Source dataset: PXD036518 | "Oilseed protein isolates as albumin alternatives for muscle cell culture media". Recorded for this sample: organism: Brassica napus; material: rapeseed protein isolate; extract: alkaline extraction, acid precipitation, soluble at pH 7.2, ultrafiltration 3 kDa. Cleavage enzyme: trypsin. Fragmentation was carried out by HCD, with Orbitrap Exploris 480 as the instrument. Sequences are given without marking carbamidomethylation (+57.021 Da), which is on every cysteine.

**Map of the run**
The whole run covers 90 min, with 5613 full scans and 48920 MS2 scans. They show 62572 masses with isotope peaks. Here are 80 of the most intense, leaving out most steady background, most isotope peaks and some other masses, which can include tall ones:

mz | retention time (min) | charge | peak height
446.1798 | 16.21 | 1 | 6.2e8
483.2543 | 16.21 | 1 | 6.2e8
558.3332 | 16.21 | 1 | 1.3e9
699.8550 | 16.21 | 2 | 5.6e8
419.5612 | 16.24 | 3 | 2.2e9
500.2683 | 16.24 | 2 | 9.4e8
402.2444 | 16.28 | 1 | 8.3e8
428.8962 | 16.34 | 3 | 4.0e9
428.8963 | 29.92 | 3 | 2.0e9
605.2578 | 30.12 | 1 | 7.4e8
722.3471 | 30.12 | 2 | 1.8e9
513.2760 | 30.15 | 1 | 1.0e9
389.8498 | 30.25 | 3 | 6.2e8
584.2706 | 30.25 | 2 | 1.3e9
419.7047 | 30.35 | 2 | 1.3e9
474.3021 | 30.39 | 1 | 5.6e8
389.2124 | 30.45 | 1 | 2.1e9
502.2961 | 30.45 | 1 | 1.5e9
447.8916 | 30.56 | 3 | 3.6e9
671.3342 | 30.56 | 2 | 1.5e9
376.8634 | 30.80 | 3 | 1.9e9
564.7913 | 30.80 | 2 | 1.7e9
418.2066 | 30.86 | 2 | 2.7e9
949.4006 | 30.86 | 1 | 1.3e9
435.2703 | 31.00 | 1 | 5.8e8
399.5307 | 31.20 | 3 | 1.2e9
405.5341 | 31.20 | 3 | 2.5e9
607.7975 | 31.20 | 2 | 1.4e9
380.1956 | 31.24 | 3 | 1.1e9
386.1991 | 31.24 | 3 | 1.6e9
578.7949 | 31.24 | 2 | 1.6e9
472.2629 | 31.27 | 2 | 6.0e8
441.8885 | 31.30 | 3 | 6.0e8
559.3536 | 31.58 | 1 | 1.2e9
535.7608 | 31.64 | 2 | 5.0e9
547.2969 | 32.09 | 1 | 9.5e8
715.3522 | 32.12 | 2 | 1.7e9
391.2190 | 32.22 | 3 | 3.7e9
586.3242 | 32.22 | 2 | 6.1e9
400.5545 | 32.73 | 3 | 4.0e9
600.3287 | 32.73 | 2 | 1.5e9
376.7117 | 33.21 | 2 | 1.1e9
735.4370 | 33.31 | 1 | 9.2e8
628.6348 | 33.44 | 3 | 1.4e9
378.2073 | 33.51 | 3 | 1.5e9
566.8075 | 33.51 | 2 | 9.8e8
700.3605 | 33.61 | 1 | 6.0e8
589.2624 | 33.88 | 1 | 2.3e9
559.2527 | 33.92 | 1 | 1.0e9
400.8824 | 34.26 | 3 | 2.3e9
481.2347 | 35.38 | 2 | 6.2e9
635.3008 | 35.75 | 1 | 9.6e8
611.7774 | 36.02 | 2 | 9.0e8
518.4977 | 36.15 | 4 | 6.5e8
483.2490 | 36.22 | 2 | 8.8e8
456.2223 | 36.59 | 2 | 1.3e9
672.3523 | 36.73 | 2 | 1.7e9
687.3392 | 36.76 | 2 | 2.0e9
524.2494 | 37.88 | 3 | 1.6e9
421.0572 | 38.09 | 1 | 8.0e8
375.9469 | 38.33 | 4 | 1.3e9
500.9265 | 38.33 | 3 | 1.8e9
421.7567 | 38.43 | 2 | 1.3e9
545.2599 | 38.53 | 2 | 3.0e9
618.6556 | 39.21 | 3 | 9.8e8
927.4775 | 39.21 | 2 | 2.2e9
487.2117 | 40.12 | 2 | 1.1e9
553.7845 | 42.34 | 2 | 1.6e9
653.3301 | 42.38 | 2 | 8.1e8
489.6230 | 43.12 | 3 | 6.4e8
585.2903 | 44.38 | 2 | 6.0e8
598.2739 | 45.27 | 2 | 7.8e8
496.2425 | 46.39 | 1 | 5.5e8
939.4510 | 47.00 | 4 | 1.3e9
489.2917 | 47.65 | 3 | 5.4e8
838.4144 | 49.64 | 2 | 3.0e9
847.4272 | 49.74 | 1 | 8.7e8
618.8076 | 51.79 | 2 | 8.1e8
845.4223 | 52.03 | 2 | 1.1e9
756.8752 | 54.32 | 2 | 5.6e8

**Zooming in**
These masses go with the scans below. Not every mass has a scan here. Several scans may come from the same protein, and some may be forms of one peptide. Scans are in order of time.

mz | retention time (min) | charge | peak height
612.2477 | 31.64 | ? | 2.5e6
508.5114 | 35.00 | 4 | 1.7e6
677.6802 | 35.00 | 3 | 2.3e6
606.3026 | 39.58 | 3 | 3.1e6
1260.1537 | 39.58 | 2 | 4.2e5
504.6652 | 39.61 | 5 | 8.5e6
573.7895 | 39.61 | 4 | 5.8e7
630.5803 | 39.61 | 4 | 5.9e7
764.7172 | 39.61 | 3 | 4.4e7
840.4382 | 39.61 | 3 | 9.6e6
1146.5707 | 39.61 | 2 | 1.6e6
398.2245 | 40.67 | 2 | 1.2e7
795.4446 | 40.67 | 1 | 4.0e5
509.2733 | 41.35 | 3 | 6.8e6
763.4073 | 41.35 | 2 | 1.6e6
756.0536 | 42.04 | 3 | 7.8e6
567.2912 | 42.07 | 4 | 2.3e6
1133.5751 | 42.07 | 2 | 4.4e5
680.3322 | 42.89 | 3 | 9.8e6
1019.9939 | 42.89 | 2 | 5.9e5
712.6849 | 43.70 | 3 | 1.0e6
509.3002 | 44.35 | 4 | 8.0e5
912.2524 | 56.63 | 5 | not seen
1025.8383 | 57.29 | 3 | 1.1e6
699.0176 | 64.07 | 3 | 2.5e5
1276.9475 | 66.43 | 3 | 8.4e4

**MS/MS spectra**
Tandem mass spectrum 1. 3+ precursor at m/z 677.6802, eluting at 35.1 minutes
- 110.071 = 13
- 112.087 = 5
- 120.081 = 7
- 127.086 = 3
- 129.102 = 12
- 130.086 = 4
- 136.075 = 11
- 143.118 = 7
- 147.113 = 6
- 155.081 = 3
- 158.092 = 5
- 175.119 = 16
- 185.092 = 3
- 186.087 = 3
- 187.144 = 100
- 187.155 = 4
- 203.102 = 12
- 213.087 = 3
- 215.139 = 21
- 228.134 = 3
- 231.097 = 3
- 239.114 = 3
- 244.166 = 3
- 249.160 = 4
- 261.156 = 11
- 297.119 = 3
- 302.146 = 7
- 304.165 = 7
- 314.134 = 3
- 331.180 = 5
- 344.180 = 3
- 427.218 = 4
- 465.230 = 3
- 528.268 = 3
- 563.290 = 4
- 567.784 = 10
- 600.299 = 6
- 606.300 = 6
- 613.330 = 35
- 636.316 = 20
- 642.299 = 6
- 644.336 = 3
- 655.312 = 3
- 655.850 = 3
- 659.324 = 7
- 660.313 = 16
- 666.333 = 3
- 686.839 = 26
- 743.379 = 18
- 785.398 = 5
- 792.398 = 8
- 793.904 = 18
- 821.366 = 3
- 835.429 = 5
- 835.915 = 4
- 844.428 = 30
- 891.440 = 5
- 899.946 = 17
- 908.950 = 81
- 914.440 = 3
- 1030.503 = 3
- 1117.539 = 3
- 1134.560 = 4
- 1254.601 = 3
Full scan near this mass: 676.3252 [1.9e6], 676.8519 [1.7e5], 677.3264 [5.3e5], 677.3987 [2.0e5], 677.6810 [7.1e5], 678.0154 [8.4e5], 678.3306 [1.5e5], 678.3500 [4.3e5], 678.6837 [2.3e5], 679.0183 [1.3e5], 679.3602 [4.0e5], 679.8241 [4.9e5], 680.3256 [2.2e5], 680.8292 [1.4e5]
Annotation: 175.119 y1 | 1134.560 y11 | 567.784 y11^2 | 636.316 y12^2 | 686.839 y13^2 | 743.379 y14^2 | 793.904 y15^2 | 844.428 y16^2 | 563.290 y16^3 | 908.950 y17^2 | 606.300 y17^3 | 215.139 b2 | 344.180 b3 | 158.092 y1-NH3 | 1030.503 y10-NH3 | 1117.539 y11-NH3 | 1254.601 y12-NH3 | 785.398 y15-NH3^2 | 835.429 y16-H2O^2 | 835.915 y16-NH3^2 | 899.946 y17-H2O^2 | 427.218 b4-H2O | 528.268 b5-H2O | 187.144 a2 | 127.086 int(GP-CO) | 155.081 int(GP) | 185.092 int(TT-H2O) | 203.102 int(TT) | 213.087 int(ET-H2O) | 231.097 int(ET) | 239.114 int(TH) | 110.071 imm(H) | 112.087 imm(R-NH3) | 136.075 imm(Y)
Best match: TIETTLTHSSGPASYGRPR - 90%

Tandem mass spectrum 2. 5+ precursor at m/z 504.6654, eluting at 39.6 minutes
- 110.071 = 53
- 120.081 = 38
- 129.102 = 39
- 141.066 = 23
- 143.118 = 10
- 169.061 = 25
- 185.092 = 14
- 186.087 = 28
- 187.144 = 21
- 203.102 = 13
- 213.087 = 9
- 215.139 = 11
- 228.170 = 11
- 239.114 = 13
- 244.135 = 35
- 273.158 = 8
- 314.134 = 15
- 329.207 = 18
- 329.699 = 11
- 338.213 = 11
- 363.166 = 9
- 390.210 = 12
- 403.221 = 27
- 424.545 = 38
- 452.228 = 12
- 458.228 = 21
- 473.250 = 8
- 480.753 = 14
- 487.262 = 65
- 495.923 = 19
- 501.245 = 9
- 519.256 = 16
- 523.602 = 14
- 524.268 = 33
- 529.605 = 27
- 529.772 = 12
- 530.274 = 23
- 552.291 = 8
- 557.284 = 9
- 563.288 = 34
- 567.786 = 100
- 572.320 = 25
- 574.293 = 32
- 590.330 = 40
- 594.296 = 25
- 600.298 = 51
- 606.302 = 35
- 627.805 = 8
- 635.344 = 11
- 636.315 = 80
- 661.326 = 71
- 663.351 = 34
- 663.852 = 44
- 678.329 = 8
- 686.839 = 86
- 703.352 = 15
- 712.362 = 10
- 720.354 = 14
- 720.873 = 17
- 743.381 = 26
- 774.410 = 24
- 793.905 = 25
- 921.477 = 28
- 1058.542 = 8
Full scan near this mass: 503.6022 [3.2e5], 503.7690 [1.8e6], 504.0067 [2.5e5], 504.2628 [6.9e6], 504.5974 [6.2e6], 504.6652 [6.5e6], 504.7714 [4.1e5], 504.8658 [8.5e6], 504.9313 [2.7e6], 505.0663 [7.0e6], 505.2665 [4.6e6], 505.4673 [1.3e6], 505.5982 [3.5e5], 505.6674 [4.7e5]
Relative to scan 1, this peptide measures about 488.27 Da heavier. The peaks in common include that scan's y11^2, y12^2, y13^2, y14^2, y15^2, y16^3 and y17^3.
Annotation: 480.753 y9^2 | 524.268 y10^2 | 567.786 y11^2 | 636.315 y12^2 | 424.545 y12^3 | 686.839 y13^2 | 458.228 y13^3 | 743.381 y14^2 | 495.923 y14^3 | 793.905 y15^2 | 529.605 y15^3 | 563.288 y16^3 | 606.302 y17^3 | 228.170 b2 | 590.330 b5 | 627.805 y12-NH3^2 | 678.329 y13-NH3^2 | 572.320 b5-H2O | 185.092 int(TT-H2O) | 187.144 int(TI-CO) | 203.102 int(TT) | 215.139 int(TI) | 239.114 int(TH) | 363.166 int(FNT) | 110.071 imm(H) | 120.081 imm(F)
Best match: VKFNTIETTLTHSSGPASYGRPR - 99%

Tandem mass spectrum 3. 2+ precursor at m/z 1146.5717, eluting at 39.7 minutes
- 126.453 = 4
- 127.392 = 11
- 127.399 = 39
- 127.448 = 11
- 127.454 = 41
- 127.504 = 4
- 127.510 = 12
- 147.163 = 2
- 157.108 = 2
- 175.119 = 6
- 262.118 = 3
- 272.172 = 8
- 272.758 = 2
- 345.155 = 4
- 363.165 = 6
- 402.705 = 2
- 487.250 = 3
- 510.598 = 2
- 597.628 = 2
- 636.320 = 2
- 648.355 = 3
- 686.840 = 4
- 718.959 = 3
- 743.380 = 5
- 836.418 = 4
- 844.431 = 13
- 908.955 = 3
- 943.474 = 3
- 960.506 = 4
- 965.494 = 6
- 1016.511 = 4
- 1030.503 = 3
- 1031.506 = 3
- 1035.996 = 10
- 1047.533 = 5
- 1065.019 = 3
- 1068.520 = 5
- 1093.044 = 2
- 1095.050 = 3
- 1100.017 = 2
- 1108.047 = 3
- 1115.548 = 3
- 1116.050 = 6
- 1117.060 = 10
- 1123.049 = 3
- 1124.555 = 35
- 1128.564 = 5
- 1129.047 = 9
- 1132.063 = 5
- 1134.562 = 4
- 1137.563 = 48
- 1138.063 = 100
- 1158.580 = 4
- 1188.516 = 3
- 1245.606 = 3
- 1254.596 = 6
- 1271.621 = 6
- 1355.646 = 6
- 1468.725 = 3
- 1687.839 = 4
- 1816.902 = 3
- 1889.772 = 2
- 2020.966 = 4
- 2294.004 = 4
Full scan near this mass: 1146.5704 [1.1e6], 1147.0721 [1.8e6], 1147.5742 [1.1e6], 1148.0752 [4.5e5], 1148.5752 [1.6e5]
Relative to scan 2, this peptide measures about 227.16 Da lighter. Recurring here: scan 2's y12^2, y13^2 and y14^2. Shifted by that mass: scan 2's b5 to 363.165 (b3 here).
Annotation: 175.119 y1 | 272.172 y2 | 648.355 y5 | 960.506 y9 | 1047.533 y10 | 1134.562 y11 | 1271.621 y12 | 636.320 y12^2 | 686.840 y13^2 | 743.380 y14^2 | 1687.839 y16 | 844.431 y16^2 | 1816.902 y17 | 908.955 y17^2 | 965.494 y18^2 | 262.118 b2 | 363.165 b3 | 1158.580 b10 | 1245.606 b11 | 2020.966 b19 | 157.108 y1-H2O | 943.474 y9-NH3 | 1030.503 y10-NH3 | 1254.596 y12-NH3 | 1355.646 y13-NH3 | 345.155 b3-H2O | 1468.725 b14-H2O | 1137.563 precursor-H2O^2 | 1138.063 precursor-NH3^2 | 1031.506 y10-NH3 13C
Best match: FNTIETTLTHSSGPASYGRPR - 99%

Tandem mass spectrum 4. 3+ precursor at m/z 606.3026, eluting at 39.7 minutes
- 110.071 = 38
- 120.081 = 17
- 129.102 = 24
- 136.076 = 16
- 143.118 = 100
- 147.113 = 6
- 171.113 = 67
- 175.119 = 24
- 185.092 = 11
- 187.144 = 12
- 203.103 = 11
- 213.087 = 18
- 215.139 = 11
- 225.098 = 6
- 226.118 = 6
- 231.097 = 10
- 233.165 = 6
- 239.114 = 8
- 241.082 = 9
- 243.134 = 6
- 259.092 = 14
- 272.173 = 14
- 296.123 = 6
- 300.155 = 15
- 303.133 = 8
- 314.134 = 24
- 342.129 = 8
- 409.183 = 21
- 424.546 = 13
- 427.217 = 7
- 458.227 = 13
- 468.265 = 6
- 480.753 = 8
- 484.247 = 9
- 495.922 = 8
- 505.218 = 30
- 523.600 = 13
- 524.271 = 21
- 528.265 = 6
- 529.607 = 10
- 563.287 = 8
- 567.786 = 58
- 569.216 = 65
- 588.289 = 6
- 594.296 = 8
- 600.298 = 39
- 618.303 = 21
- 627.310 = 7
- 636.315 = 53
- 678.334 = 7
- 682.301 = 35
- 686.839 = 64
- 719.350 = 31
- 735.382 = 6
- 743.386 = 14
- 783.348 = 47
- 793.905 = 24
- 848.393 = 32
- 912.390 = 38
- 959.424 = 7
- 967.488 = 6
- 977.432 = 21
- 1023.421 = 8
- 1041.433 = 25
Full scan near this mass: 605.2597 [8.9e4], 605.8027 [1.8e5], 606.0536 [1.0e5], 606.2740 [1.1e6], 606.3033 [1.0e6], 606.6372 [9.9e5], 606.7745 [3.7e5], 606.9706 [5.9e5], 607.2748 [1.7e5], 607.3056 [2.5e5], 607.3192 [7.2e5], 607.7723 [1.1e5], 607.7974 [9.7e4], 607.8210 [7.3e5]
Against scan 1, this peptide measures about 214.13 Da lighter. Shared peaks include that scan's y1, y11^2, y12^2, y13^2, y14^2, y15^2 and y16^3.
Annotation: 175.119 y1 | 272.173 y2 | 735.382 y6 | 480.753 y9^2 | 524.271 y10^2 | 567.786 y11^2 | 636.315 y12^2 | 686.839 y13^2 | 743.386 y14^2 | 495.922 y14^3 | 793.905 y15^2 | 529.607 y15^3 | 563.287 y16^3 | 231.097 b2 | 468.265 y4-NH3 | 627.310 y12-H2O^2 | 213.087 b2-H2O | 314.134 b3-H2O | 427.217 b4-H2O | 528.265 b5-H2O | 203.103 a2 | 600.298 precursor-H2O^3 | 226.118 int(GPA) | 110.071 imm(H) | 136.076 imm(Y)
Best match: ETTLTHSSGPASYGRPR - 99%

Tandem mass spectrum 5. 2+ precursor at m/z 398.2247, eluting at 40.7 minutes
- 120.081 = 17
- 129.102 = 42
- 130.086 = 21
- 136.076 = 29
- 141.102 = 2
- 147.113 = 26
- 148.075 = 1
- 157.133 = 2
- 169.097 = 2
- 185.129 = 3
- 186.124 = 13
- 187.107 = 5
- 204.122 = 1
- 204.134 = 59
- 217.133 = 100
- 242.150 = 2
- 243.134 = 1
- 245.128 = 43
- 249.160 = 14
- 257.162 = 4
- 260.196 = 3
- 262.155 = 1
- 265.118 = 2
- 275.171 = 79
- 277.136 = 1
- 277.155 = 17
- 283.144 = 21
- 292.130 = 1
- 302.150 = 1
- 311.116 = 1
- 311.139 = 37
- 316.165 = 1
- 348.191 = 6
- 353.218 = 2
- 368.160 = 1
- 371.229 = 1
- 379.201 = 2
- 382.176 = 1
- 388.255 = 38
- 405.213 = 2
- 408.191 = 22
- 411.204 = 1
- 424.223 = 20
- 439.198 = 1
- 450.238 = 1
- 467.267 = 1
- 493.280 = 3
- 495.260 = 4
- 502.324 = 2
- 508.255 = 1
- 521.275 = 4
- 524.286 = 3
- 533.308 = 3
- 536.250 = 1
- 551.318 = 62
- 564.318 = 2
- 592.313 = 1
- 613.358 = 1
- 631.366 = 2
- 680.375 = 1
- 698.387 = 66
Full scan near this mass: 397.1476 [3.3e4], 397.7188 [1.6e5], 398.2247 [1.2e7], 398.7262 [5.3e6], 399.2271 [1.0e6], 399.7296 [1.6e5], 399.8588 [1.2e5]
Annotation: 147.113 y1 | 204.134 y2 | 275.171 y3 | 388.255 y4 | 551.318 y5 | 698.387 y6 | 245.128 b2 | 408.191 b3 | 521.275 b4 | 592.313 b5 | 129.102 y1-H2O | 130.086 y1-NH3 | 186.124 y2-H2O | 187.107 y2-NH3 | 257.162 y3-H2O | 371.229 y4-NH3 | 217.133 a2 | 493.280 a4 | 564.318 a5 | 157.133 int(LA-CO) | 185.129 int(LA) | 242.150 int(LAG) | 249.160 int(YL-CO) | 277.155 int(YL) | 283.144 int(FY-CO) | 311.139 int(FY) | 348.191 int(YLA) | 405.213 int(YLAG) | 424.223 int(FYL) | 495.260 int(FYLA) | 120.081 imm(F) | 136.076 imm(Y)
Best match: PFYLAGK - 99%

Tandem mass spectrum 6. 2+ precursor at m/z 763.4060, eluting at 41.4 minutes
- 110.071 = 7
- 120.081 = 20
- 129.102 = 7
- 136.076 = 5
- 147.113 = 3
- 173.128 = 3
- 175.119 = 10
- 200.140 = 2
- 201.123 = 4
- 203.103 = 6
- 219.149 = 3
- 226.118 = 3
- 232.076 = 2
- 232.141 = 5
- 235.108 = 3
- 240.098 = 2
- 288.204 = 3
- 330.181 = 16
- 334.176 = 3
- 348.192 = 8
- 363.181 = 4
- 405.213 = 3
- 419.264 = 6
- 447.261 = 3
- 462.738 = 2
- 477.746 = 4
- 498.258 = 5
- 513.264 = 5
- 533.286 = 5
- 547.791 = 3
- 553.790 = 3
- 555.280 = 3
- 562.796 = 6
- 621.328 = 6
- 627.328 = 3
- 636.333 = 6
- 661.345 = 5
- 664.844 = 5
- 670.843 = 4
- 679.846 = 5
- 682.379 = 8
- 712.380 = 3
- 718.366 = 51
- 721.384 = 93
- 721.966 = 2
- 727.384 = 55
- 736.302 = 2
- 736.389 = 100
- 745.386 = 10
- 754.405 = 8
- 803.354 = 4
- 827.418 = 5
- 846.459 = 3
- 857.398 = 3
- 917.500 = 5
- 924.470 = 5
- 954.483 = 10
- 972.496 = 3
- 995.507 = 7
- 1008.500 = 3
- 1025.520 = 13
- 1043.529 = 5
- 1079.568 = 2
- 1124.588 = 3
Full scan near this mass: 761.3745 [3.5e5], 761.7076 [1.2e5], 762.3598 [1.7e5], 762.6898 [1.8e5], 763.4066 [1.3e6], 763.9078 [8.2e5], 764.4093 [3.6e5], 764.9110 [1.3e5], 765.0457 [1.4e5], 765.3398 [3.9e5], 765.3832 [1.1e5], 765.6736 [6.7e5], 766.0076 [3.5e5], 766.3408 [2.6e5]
Annotation: 175.119 y1 | 232.141 y2 | 363.181 y3 | 533.286 y5 | 661.345 y6 | 718.366 y7 | 201.123 b2 | 348.192 b3 | 447.261 b4 | 330.181 b3-H2O | 173.128 a2 | 419.264 a4 | 754.405 precursor-H2O^2 | 334.176 int(SFV) | 405.213 int(SFVA) | 120.081 imm(F)
Best match: LSFVAK[Hex]GQGLMGR - 85%

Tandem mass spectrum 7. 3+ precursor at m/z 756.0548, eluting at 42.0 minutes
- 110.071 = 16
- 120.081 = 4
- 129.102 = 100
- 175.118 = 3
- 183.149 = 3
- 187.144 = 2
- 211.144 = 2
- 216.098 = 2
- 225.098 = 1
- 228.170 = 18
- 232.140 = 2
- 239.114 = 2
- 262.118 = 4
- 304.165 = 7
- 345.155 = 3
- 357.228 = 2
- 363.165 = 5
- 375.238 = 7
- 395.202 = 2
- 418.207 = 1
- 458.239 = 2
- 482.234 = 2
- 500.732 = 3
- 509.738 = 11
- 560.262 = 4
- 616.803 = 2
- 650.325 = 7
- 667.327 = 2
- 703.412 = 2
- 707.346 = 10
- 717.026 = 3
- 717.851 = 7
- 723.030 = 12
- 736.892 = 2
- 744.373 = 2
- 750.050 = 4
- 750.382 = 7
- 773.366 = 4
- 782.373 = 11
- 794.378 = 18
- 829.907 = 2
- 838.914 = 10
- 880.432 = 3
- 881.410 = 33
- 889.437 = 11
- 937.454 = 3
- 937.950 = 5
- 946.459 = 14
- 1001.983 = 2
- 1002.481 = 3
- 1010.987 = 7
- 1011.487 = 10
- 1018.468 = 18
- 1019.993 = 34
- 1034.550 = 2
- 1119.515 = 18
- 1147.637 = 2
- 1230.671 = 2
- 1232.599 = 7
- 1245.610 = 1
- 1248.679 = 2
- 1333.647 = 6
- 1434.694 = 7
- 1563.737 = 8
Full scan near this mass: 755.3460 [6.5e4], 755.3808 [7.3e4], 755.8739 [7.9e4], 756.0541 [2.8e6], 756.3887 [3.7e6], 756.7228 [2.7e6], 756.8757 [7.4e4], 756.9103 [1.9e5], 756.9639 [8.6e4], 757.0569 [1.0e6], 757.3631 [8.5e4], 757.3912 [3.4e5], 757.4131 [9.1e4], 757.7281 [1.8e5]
Compared with scan 2, the neutral mass is about 253.15 Da lighter. The peaks in common include scan 2's b2. Shifted by that mass, divided by the ion's charge: scan 2's y12^2 to 509.738 (y10^2 here), y13^2 to 560.262 (y11^2 here), y14^2 to 616.803 (y12^2 here), y15^2 to 667.327 (y13^2 here).
Annotation: 175.118 y1 | 232.140 y2 | 395.202 y3 | 482.234 y4 | 650.325 y6 | 707.346 y7 | 794.378 y8 | 881.410 y9 | 1018.468 y10 | 509.738 y10^2 | 1119.515 y11 | 560.262 y11^2 | 1232.599 y12 | 616.803 y12^2 | 1333.647 y13 | 667.327 y13^2 | 1434.694 y14 | 717.851 y14^2 | 1563.737 y15 | 782.373 y15^2 | 838.914 y16^2 | 889.437 y17^2 | 946.459 y18^2 | 1019.993 y19^2 | 723.030 y20^3 | 228.170 b2 | 375.238 b3 | 703.412 b6 | 1034.550 b9 | 1147.637 b10 | 1248.679 b11 | 736.892 b13^2 | 500.732 y10-H2O^2 | 773.366 y15-H2O^2 | 829.907 y16-H2O^2 | 880.432 y17-H2O^2 | 937.454 y18-H2O^2 | 937.950 y18-NH3^2 | 1010.987 y19-H2O^2 | 1011.487 y19-NH3^2 | 211.144 b2-NH3 | 357.228 b3-H2O | 1230.671 b11-H2O | 750.050 precursor-H2O^3 | 750.382 precursor-NH3^3 | 216.098 int(NT) | 225.098 int(HS) | 239.114 int(TH) | 262.118 int(FN) | 345.155 int(FNT-H2O) | 363.165 int(FNT) | 110.071 imm(H) | 120.081 imm(F)
Best match: VKFNTIETTLTHSSGPASYGR - 99%

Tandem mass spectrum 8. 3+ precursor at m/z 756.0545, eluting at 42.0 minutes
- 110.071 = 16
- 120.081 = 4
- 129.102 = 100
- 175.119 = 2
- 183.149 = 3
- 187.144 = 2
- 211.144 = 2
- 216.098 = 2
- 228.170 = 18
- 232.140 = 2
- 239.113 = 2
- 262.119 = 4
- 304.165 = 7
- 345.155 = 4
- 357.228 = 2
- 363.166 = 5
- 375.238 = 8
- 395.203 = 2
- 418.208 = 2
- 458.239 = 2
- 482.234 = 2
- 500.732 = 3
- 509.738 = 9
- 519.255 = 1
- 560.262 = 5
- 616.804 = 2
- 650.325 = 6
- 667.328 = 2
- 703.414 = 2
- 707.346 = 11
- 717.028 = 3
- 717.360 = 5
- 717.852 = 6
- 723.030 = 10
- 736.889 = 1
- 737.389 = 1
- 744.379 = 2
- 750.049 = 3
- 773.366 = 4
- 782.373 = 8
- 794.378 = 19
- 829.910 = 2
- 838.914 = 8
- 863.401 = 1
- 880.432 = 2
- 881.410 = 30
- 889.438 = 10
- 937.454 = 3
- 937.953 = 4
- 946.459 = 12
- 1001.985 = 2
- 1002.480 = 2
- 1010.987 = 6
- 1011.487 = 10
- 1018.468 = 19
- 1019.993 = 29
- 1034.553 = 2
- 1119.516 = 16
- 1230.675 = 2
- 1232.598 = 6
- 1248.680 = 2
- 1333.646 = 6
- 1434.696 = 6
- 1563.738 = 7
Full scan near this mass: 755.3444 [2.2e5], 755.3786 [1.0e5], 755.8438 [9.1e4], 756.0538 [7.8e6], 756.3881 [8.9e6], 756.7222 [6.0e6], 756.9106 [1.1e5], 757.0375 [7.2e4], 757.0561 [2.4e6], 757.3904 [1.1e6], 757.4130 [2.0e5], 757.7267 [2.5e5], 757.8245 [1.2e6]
Same precursor as scan 7 and at about the same time. Recurring here: that scan's y14^2, y15, y15^2, y16^2, y17^2, y18^2, y19^2 and y20^3.
Annotation: 175.119 y1 | 232.140 y2 | 395.203 y3 | 482.234 y4 | 650.325 y6 | 707.346 y7 | 794.378 y8 | 881.410 y9 | 1018.468 y10 | 509.738 y10^2 | 1119.516 y11 | 560.262 y11^2 | 1232.598 y12 | 616.804 y12^2 | 1333.646 y13 | 667.328 y13^2 | 1434.696 y14 | 717.852 y14^2 | 1563.738 y15 | 782.373 y15^2 | 838.914 y16^2 | 889.438 y17^2 | 946.459 y18^2 | 1019.993 y19^2 | 723.030 y20^3 | 228.170 b2 | 375.238 b3 | 703.414 b6 | 1034.553 b9 | 1248.680 b11 | 736.889 b13^2 | 863.401 y9-H2O | 500.732 y10-H2O^2 | 773.366 y15-H2O^2 | 829.910 y16-H2O^2 | 880.432 y17-H2O^2 | 937.454 y18-H2O^2 | 937.953 y18-NH3^2 | 1010.987 y19-H2O^2 | 1011.487 y19-NH3^2 | 211.144 b2-NH3 | 357.228 b3-H2O | 1230.675 b11-H2O | 750.049 precursor-H2O^3 | 216.098 int(NT) | 239.113 int(TH) | 262.119 int(FN) | 345.155 int(FNT-H2O) | 363.166 int(FNT) | 110.071 imm(H) | 120.081 imm(F) | 737.389 b13^2 13C
Best match: VKFNTIETTLTHSSGPASYGR - 99%

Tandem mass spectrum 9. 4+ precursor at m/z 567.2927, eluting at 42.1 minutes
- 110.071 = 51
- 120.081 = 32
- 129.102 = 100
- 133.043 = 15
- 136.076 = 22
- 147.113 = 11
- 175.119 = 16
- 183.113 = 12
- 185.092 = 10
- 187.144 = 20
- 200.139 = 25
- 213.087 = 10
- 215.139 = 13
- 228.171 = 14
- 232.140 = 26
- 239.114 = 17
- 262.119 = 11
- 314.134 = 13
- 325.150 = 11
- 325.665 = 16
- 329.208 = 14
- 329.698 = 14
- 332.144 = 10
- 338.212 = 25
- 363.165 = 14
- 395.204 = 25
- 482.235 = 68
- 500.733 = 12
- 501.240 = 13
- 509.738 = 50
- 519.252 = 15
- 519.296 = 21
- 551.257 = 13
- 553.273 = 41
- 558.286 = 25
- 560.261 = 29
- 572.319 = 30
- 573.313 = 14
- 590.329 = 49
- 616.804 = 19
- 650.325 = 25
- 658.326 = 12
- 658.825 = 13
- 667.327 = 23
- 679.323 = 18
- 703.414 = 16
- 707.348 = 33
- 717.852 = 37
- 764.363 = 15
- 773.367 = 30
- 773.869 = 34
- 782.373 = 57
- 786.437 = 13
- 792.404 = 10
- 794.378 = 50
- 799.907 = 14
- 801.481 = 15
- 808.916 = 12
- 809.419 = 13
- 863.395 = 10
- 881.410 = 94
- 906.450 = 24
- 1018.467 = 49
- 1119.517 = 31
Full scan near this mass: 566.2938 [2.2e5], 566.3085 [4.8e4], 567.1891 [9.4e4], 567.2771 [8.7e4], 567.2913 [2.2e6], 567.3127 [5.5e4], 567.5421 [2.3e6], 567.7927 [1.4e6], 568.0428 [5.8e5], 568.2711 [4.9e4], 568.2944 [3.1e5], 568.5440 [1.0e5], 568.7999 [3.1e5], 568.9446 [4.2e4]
Same neutral mass as scan 8, in a different charge state and at about the same time. Recurring here: that scan's y10, y10^2, y11, y11^2, y12^2, y13^2, y14^2 and y15^2.
Annotation: 175.119 y1 | 232.140 y2 | 395.204 y3 | 482.235 y4 | 553.273 y5 | 650.325 y6 | 325.665 y6^2 | 707.348 y7 | 794.378 y8 | 881.410 y9 | 1018.467 y10 | 509.738 y10^2 | 1119.517 y11 | 560.261 y11^2 | 616.804 y12^2 | 667.327 y13^2 | 717.852 y14^2 | 782.373 y15^2 | 228.171 b2 | 590.329 b5 | 703.414 b6 | 808.916 b15^2 | 863.395 y9-H2O | 500.733 y10-H2O^2 | 551.257 y11-H2O^2 | 658.326 y13-H2O^2 | 773.367 y15-H2O^2 | 572.319 b5-H2O | 799.907 b15-H2O^2 | 187.144 int(TI-CO) | 215.139 int(TI) | 239.114 int(TH) | 262.119 int(FN) | 314.134 int(ETT-H2O) | 332.144 int(ETT) | 363.165 int(FNT) | 110.071 imm(H) | 120.081 imm(F) | 136.076 imm(Y) | 658.825 y13-H2O^2 13C | 773.869 y15-H2O^2 13C | 809.419 b15^2 13C
Best match: VKFNTIETTLTHSSGPASYGR - 99%

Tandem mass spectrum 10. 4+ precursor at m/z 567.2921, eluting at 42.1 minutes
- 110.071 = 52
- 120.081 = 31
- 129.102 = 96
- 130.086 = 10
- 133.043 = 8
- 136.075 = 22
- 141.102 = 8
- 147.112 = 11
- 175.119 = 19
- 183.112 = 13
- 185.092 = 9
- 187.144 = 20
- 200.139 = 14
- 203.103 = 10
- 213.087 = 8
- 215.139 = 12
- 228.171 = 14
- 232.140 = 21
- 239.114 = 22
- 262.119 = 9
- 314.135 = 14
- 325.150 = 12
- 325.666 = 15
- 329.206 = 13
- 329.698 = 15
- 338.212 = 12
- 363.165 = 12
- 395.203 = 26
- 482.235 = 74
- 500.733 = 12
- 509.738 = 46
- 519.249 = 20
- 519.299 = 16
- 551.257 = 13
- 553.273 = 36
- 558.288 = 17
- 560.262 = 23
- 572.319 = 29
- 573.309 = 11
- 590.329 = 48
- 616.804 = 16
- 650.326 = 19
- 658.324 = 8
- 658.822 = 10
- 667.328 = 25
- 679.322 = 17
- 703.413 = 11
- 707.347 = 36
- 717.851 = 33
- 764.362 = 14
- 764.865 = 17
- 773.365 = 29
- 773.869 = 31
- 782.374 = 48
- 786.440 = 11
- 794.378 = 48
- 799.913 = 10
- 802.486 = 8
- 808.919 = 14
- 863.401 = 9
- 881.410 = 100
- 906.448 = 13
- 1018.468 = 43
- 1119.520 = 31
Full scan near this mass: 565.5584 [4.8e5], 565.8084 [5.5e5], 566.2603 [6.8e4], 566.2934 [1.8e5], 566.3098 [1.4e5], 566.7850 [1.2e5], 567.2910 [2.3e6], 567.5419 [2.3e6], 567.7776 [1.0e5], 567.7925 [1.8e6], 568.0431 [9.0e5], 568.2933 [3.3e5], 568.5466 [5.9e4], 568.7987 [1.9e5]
The same neutral mass as scan 8, at another charge and at about the same time. Shared peaks include that scan's y10, y10^2, y11, y11^2, y12^2, y13^2, y14^2 and y15^2.
Annotation: 175.119 y1 | 232.140 y2 | 395.203 y3 | 482.235 y4 | 553.273 y5 | 650.326 y6 | 325.666 y6^2 | 707.347 y7 | 794.378 y8 | 881.410 y9 | 1018.468 y10 | 509.738 y10^2 | 1119.520 y11 | 560.262 y11^2 | 616.804 y12^2 | 667.328 y13^2 | 717.851 y14^2 | 782.374 y15^2 | 228.171 b2 | 590.329 b5 | 703.413 b6 | 808.919 b15^2 | 863.401 y9-H2O | 500.733 y10-H2O^2 | 551.257 y11-H2O^2 | 658.324 y13-H2O^2 | 773.365 y15-H2O^2 | 572.319 b5-H2O | 573.309 b5-NH3 | 799.913 b15-H2O^2 | 185.092 int(TT-H2O) | 187.144 int(TI-CO) | 203.103 int(TT) | 215.139 int(TI) | 239.114 int(TH) | 262.119 int(FN) | 363.165 int(FNT) | 110.071 imm(H) | 120.081 imm(F) | 136.075 imm(Y) | 658.822 y13-H2O^2 13C | 773.869 y15-H2O^2 13C
Best match: VKFNTIETTLTHSSGPASYGR - 99%

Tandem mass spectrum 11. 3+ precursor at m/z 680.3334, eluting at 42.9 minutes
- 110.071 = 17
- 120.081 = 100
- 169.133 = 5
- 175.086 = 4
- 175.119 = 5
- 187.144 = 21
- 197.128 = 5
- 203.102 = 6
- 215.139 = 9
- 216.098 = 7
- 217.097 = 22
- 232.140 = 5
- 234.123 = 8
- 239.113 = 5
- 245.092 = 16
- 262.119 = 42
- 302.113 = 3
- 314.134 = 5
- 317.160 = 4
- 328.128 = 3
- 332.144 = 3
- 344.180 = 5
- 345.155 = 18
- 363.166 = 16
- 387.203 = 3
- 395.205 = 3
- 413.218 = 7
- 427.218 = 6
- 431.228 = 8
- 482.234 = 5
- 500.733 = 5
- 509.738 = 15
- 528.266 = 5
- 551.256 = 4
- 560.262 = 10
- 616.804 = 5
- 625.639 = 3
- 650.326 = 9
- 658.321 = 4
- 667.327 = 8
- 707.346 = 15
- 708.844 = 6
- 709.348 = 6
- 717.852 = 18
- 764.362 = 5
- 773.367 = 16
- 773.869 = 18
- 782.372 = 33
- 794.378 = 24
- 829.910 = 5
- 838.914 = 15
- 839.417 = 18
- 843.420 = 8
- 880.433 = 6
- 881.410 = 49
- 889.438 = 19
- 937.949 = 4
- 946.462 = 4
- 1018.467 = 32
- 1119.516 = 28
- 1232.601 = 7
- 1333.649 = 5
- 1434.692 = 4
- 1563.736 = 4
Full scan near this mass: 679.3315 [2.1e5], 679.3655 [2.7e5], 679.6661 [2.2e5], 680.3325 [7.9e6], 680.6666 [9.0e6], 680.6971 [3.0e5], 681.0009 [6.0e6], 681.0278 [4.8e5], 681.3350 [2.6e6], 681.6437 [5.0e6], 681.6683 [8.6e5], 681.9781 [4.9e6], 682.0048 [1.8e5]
Relative to scan 10, this peptide measures about 227.16 Da lighter. The peaks in common include that scan's y10, y10^2, y11, y11^2, y12^2, y13^2, y14^2 and y15^2. Moved by the same mass: scan 10's b5 to 363.166 (b3 here).
Annotation: 175.119 y1 | 232.140 y2 | 395.205 y3 | 482.234 y4 | 650.326 y6 | 707.346 y7 | 794.378 y8 | 881.410 y9 | 1018.467 y10 | 509.738 y10^2 | 1119.516 y11 | 560.262 y11^2 | 1232.601 y12 | 616.804 y12^2 | 1333.649 y13 | 667.327 y13^2 | 1434.692 y14 | 717.852 y14^2 | 1563.736 y15 | 782.372 y15^2 | 838.914 y16^2 | 889.438 y17^2 | 946.462 y18^2 | 262.119 b2 | 363.166 b3 | 500.733 y10-H2O^2 | 551.256 y11-H2O^2 | 708.844 y14-H2O^2 | 773.367 y15-H2O^2 | 829.910 y16-H2O^2 | 880.433 y17-H2O^2 | 937.949 y18-NH3^2 | 245.092 b2-NH3 | 345.155 b3-H2O | 234.123 a2 | 187.144 int(TI-CO) | 197.128 int(TI-H2O) | 203.102 int(TT) | 215.139 int(TI) | 216.098 int(NT) | 239.113 int(TH) | 314.134 int(ETT-H2O) | 332.144 int(ETT) | 344.180 int(TIE) | 110.071 imm(H) | 120.081 imm(F) | 709.348 y14-H2O^2 13C | 773.869 y15-H2O^2 13C | 839.417 y16^2 13C
Best match: FNTIETTLTHSSGPASYGR - 99%

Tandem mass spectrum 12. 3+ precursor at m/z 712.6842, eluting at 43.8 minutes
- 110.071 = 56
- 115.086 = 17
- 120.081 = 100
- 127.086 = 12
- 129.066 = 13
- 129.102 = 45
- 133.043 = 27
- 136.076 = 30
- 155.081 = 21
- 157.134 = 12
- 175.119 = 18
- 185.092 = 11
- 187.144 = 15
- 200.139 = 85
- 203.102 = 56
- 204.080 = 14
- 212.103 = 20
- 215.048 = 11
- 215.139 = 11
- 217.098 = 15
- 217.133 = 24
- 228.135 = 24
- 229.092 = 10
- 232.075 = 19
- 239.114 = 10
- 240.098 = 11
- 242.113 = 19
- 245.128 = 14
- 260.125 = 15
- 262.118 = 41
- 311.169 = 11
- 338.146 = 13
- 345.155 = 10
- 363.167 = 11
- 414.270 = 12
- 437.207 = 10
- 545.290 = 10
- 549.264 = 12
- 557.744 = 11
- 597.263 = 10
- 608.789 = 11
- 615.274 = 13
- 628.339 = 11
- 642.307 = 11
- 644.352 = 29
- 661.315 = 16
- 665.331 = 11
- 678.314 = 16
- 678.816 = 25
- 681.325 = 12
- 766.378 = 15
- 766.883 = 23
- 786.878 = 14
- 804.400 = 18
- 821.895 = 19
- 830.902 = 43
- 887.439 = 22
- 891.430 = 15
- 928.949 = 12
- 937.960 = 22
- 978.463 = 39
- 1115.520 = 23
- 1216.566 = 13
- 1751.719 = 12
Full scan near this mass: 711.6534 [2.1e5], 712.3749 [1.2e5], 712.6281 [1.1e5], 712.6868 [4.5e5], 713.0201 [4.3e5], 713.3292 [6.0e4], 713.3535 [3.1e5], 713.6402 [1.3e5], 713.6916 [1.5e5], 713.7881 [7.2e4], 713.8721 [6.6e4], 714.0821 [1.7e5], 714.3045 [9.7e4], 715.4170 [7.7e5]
Compared with scan 11, the neutral mass is about 97.05 Da heavier. Recurring here: scan 11's b2 and b3. Shifted by that mass: scan 11's y7 to 804.400 (y8 here), y8 to 891.430 (y9 here), y9 to 978.463 (y10 here), y10 to 1115.520 (y11 here), y11 to 1216.566 (y12 here).
Annotation: 804.400 y8 | 891.430 y9 | 978.463 y10 | 1115.520 y11 | 1216.566 y12 | 608.789 y12^2 | 665.331 y13^2 | 766.378 y15^2 | 830.902 y16^2 | 887.439 y17^2 | 937.960 y18^2 | 262.118 b2 | 363.167 b3 | 549.264 y11-H2O^2 | 821.895 y16-H2O^2 | 345.155 b3-H2O | 127.086 int(GP-CO) | 155.081 int(GP) | 185.092 int(TT-H2O) | 187.144 int(TI-CO) | 203.102 int(TT) | 215.139 int(TI) | 239.114 int(TH) | 242.113 int(SGP) | 110.071 imm(H) | 120.081 imm(F) | 136.076 imm(Y) | 766.883 y15^2 13C
Best match: FNTIETTLTHSSGPASYGRP - 99%

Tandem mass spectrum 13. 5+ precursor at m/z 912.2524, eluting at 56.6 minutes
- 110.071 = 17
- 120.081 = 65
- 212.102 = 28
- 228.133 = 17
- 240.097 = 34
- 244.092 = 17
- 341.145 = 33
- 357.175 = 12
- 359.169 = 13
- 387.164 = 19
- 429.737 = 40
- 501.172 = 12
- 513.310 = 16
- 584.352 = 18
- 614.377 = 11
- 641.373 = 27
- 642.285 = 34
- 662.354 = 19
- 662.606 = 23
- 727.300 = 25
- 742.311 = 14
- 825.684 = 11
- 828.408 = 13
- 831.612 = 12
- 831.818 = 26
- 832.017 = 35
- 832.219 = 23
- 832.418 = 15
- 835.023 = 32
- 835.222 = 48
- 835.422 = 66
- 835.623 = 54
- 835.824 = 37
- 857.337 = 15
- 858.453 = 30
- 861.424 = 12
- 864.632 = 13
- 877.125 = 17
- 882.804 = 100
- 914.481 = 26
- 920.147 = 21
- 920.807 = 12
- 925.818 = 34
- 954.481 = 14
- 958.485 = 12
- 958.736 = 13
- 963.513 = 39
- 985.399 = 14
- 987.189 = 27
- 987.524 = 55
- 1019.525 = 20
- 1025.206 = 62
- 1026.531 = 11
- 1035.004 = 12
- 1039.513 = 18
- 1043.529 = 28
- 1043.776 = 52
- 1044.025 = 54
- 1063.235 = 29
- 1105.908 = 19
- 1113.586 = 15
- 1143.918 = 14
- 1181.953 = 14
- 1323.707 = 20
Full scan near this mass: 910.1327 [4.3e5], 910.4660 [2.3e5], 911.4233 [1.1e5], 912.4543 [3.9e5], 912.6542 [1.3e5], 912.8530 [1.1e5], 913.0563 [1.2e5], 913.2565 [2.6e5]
Annotation: 513.310 y4 | 584.352 y5 | 858.453 y7 | 429.737 y7^2 | 662.354 y17^3 | 1113.586 y19^2 | 1323.707 y23^2 | 882.804 y23^3 | 925.818 y24^3 | 963.513 y25^3 | 987.189 y26^3 | 1019.525 y27^3 | 831.612 y36^5 | 240.097 b2-NH3 | 387.164 b3-NH3 | 727.300 b6-NH3 | 341.145 int(PNE) | 357.175 int(QLD) | 359.169 int(FPN) | 501.172 int(PNEC) | 110.071 imm(H) | 120.081 imm(F) | 831.818 y36^5 13C | 832.017 y36^5 13C2 | 832.219 y36^5 13C3 | 987.524 y26^3 13C
Best match: QQFPNECQLDQLN[Ammonia-loss]ALEPSHVLKAEAGRIEVWDHHAPQLR - 10%; alternatively QQFPNECQ[Ammonia-loss]LDQLNALEPSHVLKAEAGRIEVWDHHAPQLR - 5%; alternatively QQFPNECQLDQ[Ammonia-loss]LNALEPSHVLKAEAGRIEVWDHHAPQLR - 5%; alternatively QQFPN[Ammonia-loss]ECQLDQLNALEPSHVLKAEAGRIEVWDHHAPQLR - 5%

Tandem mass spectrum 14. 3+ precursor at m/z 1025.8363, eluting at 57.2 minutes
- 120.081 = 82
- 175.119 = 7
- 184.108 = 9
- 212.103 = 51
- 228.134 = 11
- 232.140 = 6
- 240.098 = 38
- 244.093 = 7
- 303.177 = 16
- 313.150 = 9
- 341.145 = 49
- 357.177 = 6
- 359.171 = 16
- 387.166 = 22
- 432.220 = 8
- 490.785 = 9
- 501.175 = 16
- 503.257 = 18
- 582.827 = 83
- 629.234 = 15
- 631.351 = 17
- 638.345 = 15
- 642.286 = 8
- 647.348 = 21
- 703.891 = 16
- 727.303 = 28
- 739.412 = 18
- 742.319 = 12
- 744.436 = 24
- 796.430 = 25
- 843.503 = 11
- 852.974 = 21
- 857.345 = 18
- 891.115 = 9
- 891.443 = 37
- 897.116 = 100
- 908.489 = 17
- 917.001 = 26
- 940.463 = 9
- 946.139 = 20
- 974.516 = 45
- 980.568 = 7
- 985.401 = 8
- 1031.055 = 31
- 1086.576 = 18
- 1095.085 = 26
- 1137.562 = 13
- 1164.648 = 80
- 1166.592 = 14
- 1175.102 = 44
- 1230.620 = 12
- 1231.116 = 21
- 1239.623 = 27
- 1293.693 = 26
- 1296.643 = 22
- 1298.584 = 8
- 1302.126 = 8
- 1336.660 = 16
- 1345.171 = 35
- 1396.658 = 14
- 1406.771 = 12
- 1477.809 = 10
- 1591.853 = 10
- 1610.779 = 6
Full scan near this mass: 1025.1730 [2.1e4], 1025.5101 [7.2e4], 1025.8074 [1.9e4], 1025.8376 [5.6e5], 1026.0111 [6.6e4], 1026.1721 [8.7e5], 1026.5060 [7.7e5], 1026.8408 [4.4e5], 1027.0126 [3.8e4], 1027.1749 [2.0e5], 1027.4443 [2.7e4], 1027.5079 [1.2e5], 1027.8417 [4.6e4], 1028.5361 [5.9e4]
Annotation: 175.119 y1 | 232.140 y2 | 303.177 y3 | 432.220 y4 | 503.257 y5 | 631.351 y6 | 744.436 y7 | 843.503 y8 | 980.568 y9 | 490.785 y9^2 | 1164.648 y11 | 582.827 y11^2 | 1293.693 y12 | 647.348 y12^2 | 1406.771 y13 | 703.891 y13^2 | 1477.809 y14 | 739.412 y14^2 | 1591.853 y15 | 796.430 y15^2 | 852.974 y16^2 | 917.001 y17^2 | 974.516 y18^2 | 1031.055 y19^2 | 1095.085 y20^2 | 1175.102 y21^2 | 1239.623 y22^2 | 1296.643 y23^2 | 1345.171 y24^2 | 897.116 y24^3 | 946.139 y25^3 | 240.098 b2 | 387.166 b3 | 727.303 b6 | 638.345 y12-H2O^2 | 908.489 y17-NH3^2 | 1086.576 y20-NH3^2 | 1166.592 y21-NH3^2 | 1230.620 y22-H2O^2 | 1231.116 y22-NH3^2 | 1336.660 y24-NH3^2 | 212.103 a2 | 359.171 a3 | 228.134 int(LN) | 244.093 int(NE) | 341.145 int(PNE) | 357.177 int(QLD) | 501.175 int(PNEC) | 629.234 int(PNECQ) | 742.319 int(PNECQL) | 120.081 imm(F)
Best match: [Gln->pyro-Glu]-QQFPNECQLDQLNALEPSHVLKAEAGR - 99%

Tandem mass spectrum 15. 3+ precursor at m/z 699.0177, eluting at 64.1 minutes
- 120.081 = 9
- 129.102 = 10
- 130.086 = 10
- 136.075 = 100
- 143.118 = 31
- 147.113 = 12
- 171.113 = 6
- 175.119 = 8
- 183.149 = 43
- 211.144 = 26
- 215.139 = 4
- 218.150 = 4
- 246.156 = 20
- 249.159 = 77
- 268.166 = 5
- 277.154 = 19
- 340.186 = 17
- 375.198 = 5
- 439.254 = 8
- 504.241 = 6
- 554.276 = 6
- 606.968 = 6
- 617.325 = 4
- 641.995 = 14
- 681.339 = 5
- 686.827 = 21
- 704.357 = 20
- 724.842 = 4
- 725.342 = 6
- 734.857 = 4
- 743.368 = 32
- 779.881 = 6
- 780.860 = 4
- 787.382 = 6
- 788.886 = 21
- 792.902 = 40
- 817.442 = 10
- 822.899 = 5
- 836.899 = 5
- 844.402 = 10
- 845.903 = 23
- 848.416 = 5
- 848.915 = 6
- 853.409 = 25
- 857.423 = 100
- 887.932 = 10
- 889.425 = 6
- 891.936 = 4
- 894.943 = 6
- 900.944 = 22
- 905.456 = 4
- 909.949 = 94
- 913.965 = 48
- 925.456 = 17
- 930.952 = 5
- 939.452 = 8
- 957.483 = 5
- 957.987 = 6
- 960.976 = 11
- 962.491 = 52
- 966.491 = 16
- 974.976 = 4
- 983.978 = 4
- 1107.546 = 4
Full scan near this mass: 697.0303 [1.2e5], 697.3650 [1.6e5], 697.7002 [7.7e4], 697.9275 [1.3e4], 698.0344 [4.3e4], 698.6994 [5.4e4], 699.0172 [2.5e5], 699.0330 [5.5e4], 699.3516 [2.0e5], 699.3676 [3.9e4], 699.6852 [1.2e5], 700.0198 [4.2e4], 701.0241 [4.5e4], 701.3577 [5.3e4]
Annotation: none
Best match: none found

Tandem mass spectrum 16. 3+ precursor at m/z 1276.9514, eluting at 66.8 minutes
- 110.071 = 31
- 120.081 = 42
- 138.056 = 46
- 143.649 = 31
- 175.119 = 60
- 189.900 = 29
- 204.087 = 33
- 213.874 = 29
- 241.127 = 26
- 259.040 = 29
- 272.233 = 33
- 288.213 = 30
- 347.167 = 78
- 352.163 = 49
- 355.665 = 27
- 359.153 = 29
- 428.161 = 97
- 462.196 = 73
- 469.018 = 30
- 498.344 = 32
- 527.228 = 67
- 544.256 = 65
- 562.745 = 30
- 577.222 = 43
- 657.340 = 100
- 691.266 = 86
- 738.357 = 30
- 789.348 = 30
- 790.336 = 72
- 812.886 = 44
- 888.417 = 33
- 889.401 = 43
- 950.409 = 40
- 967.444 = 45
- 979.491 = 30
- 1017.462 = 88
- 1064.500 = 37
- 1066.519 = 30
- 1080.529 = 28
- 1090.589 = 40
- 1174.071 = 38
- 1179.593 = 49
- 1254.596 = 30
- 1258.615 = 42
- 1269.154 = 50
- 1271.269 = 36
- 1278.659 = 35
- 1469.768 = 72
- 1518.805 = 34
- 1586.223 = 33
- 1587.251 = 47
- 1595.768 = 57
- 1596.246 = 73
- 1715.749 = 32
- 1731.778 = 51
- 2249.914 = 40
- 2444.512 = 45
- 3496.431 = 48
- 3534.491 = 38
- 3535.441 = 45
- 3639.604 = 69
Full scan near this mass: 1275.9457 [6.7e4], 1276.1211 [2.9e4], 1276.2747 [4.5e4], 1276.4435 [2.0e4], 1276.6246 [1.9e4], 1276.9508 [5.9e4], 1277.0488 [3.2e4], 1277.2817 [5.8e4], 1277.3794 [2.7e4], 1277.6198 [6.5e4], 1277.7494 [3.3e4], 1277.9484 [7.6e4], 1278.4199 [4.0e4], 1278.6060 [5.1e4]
Annotation: 175.119 y1 | 347.167 y3 | 462.196 y4 | 577.222 y5 | 691.266 y6 | 790.336 y7 | 889.401 y8 | 1017.462 y9 | 1258.615 y11 | 1731.778 y16 | 544.256 b5 | 657.340 b6 | 428.161 b4-NH3 | 527.228 b5-NH3 | 1271.269 precursor-NH3^3
Best match: QNAMVLPQWNANANAVLYVTDGEAQIQVVNDN[Deamidated]GDR - 90%

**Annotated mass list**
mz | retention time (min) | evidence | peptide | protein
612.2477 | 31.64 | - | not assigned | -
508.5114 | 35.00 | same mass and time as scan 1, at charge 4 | TIETTLTHSSGPASYGRPR | a variant or close relative of CRUA
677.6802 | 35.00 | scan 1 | TIETTLTHSSGPASYGRPR | a variant or close relative of CRUA
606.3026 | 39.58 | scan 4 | ETTLTHSSGPASYGRPR | a variant or close relative of CRUA
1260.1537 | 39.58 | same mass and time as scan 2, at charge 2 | VKFNTIETTLTHSSGPASYGRPR | a variant or close relative of CRUA
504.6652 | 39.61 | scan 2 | VKFNTIETTLTHSSGPASYGRPR | a variant or close relative of CRUA
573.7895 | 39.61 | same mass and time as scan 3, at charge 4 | FNTIETTLTHSSGPASYGRPR | a variant or close relative of CRUA
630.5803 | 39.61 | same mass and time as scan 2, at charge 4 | VKFNTIETTLTHSSGPASYGRPR | a variant or close relative of CRUA
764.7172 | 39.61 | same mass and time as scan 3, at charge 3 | FNTIETTLTHSSGPASYGRPR | a variant or close relative of CRUA
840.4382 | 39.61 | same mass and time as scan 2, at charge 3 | VKFNTIETTLTHSSGPASYGRPR | a variant or close relative of CRUA
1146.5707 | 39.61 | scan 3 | FNTIETTLTHSSGPASYGRPR | a variant or close relative of CRUA
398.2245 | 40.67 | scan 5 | PFYLAGK | a variant or close relative of CRUA
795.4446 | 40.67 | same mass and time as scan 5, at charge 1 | PFYLAGK | a variant or close relative of CRUA
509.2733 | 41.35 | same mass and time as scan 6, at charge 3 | LSFVAK[Hex]GQGLMGR | a variant or close relative of CRUA
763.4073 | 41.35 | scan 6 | LSFVAK[Hex]GQGLMGR | a variant or close relative of CRUA
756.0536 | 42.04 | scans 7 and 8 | VKFNTIETTLTHSSGPASYGR | a variant or close relative of CRUA
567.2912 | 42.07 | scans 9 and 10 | VKFNTIETTLTHSSGPASYGR | a variant or close relative of CRUA
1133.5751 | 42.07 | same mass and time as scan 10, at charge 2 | VKFNTIETTLTHSSGPASYGR | a variant or close relative of CRUA
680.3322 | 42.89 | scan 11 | FNTIETTLTHSSGPASYGR | a variant or close relative of CRUA
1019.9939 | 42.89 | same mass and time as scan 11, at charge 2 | FNTIETTLTHSSGPASYGR | a variant or close relative of CRUA
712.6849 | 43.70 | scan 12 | FNTIETTLTHSSGPASYGRP | a variant or close relative of CRUA
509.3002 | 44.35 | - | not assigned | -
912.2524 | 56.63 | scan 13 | QQFPNECQLDQLN[Ammonia-loss]ALEPSHVLKAEAGRIEVWDHHAPQLR (only a guess) | CRUA (or a close relative), if the peptide is right
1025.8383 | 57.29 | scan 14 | [Gln->pyro-Glu]-QQFPNECQLDQLNALEPSHVLKAEAGR | CRUA (or a close relative)
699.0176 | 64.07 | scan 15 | not assigned | -
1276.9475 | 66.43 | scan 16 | QNAMVLPQWNANANAVLYVTDGEAQIQVVNDN[Deamidated]GDR | a variant or close relative of CRUA

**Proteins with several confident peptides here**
- Scans 1, 2, 3, 4, 5, 6, 7, 8, 9, 10, 11, 12, 14 and 16: 11 peptides of Cruciferin (CRUA, P11090) or of its close relatives. Scan 13 may belong here too.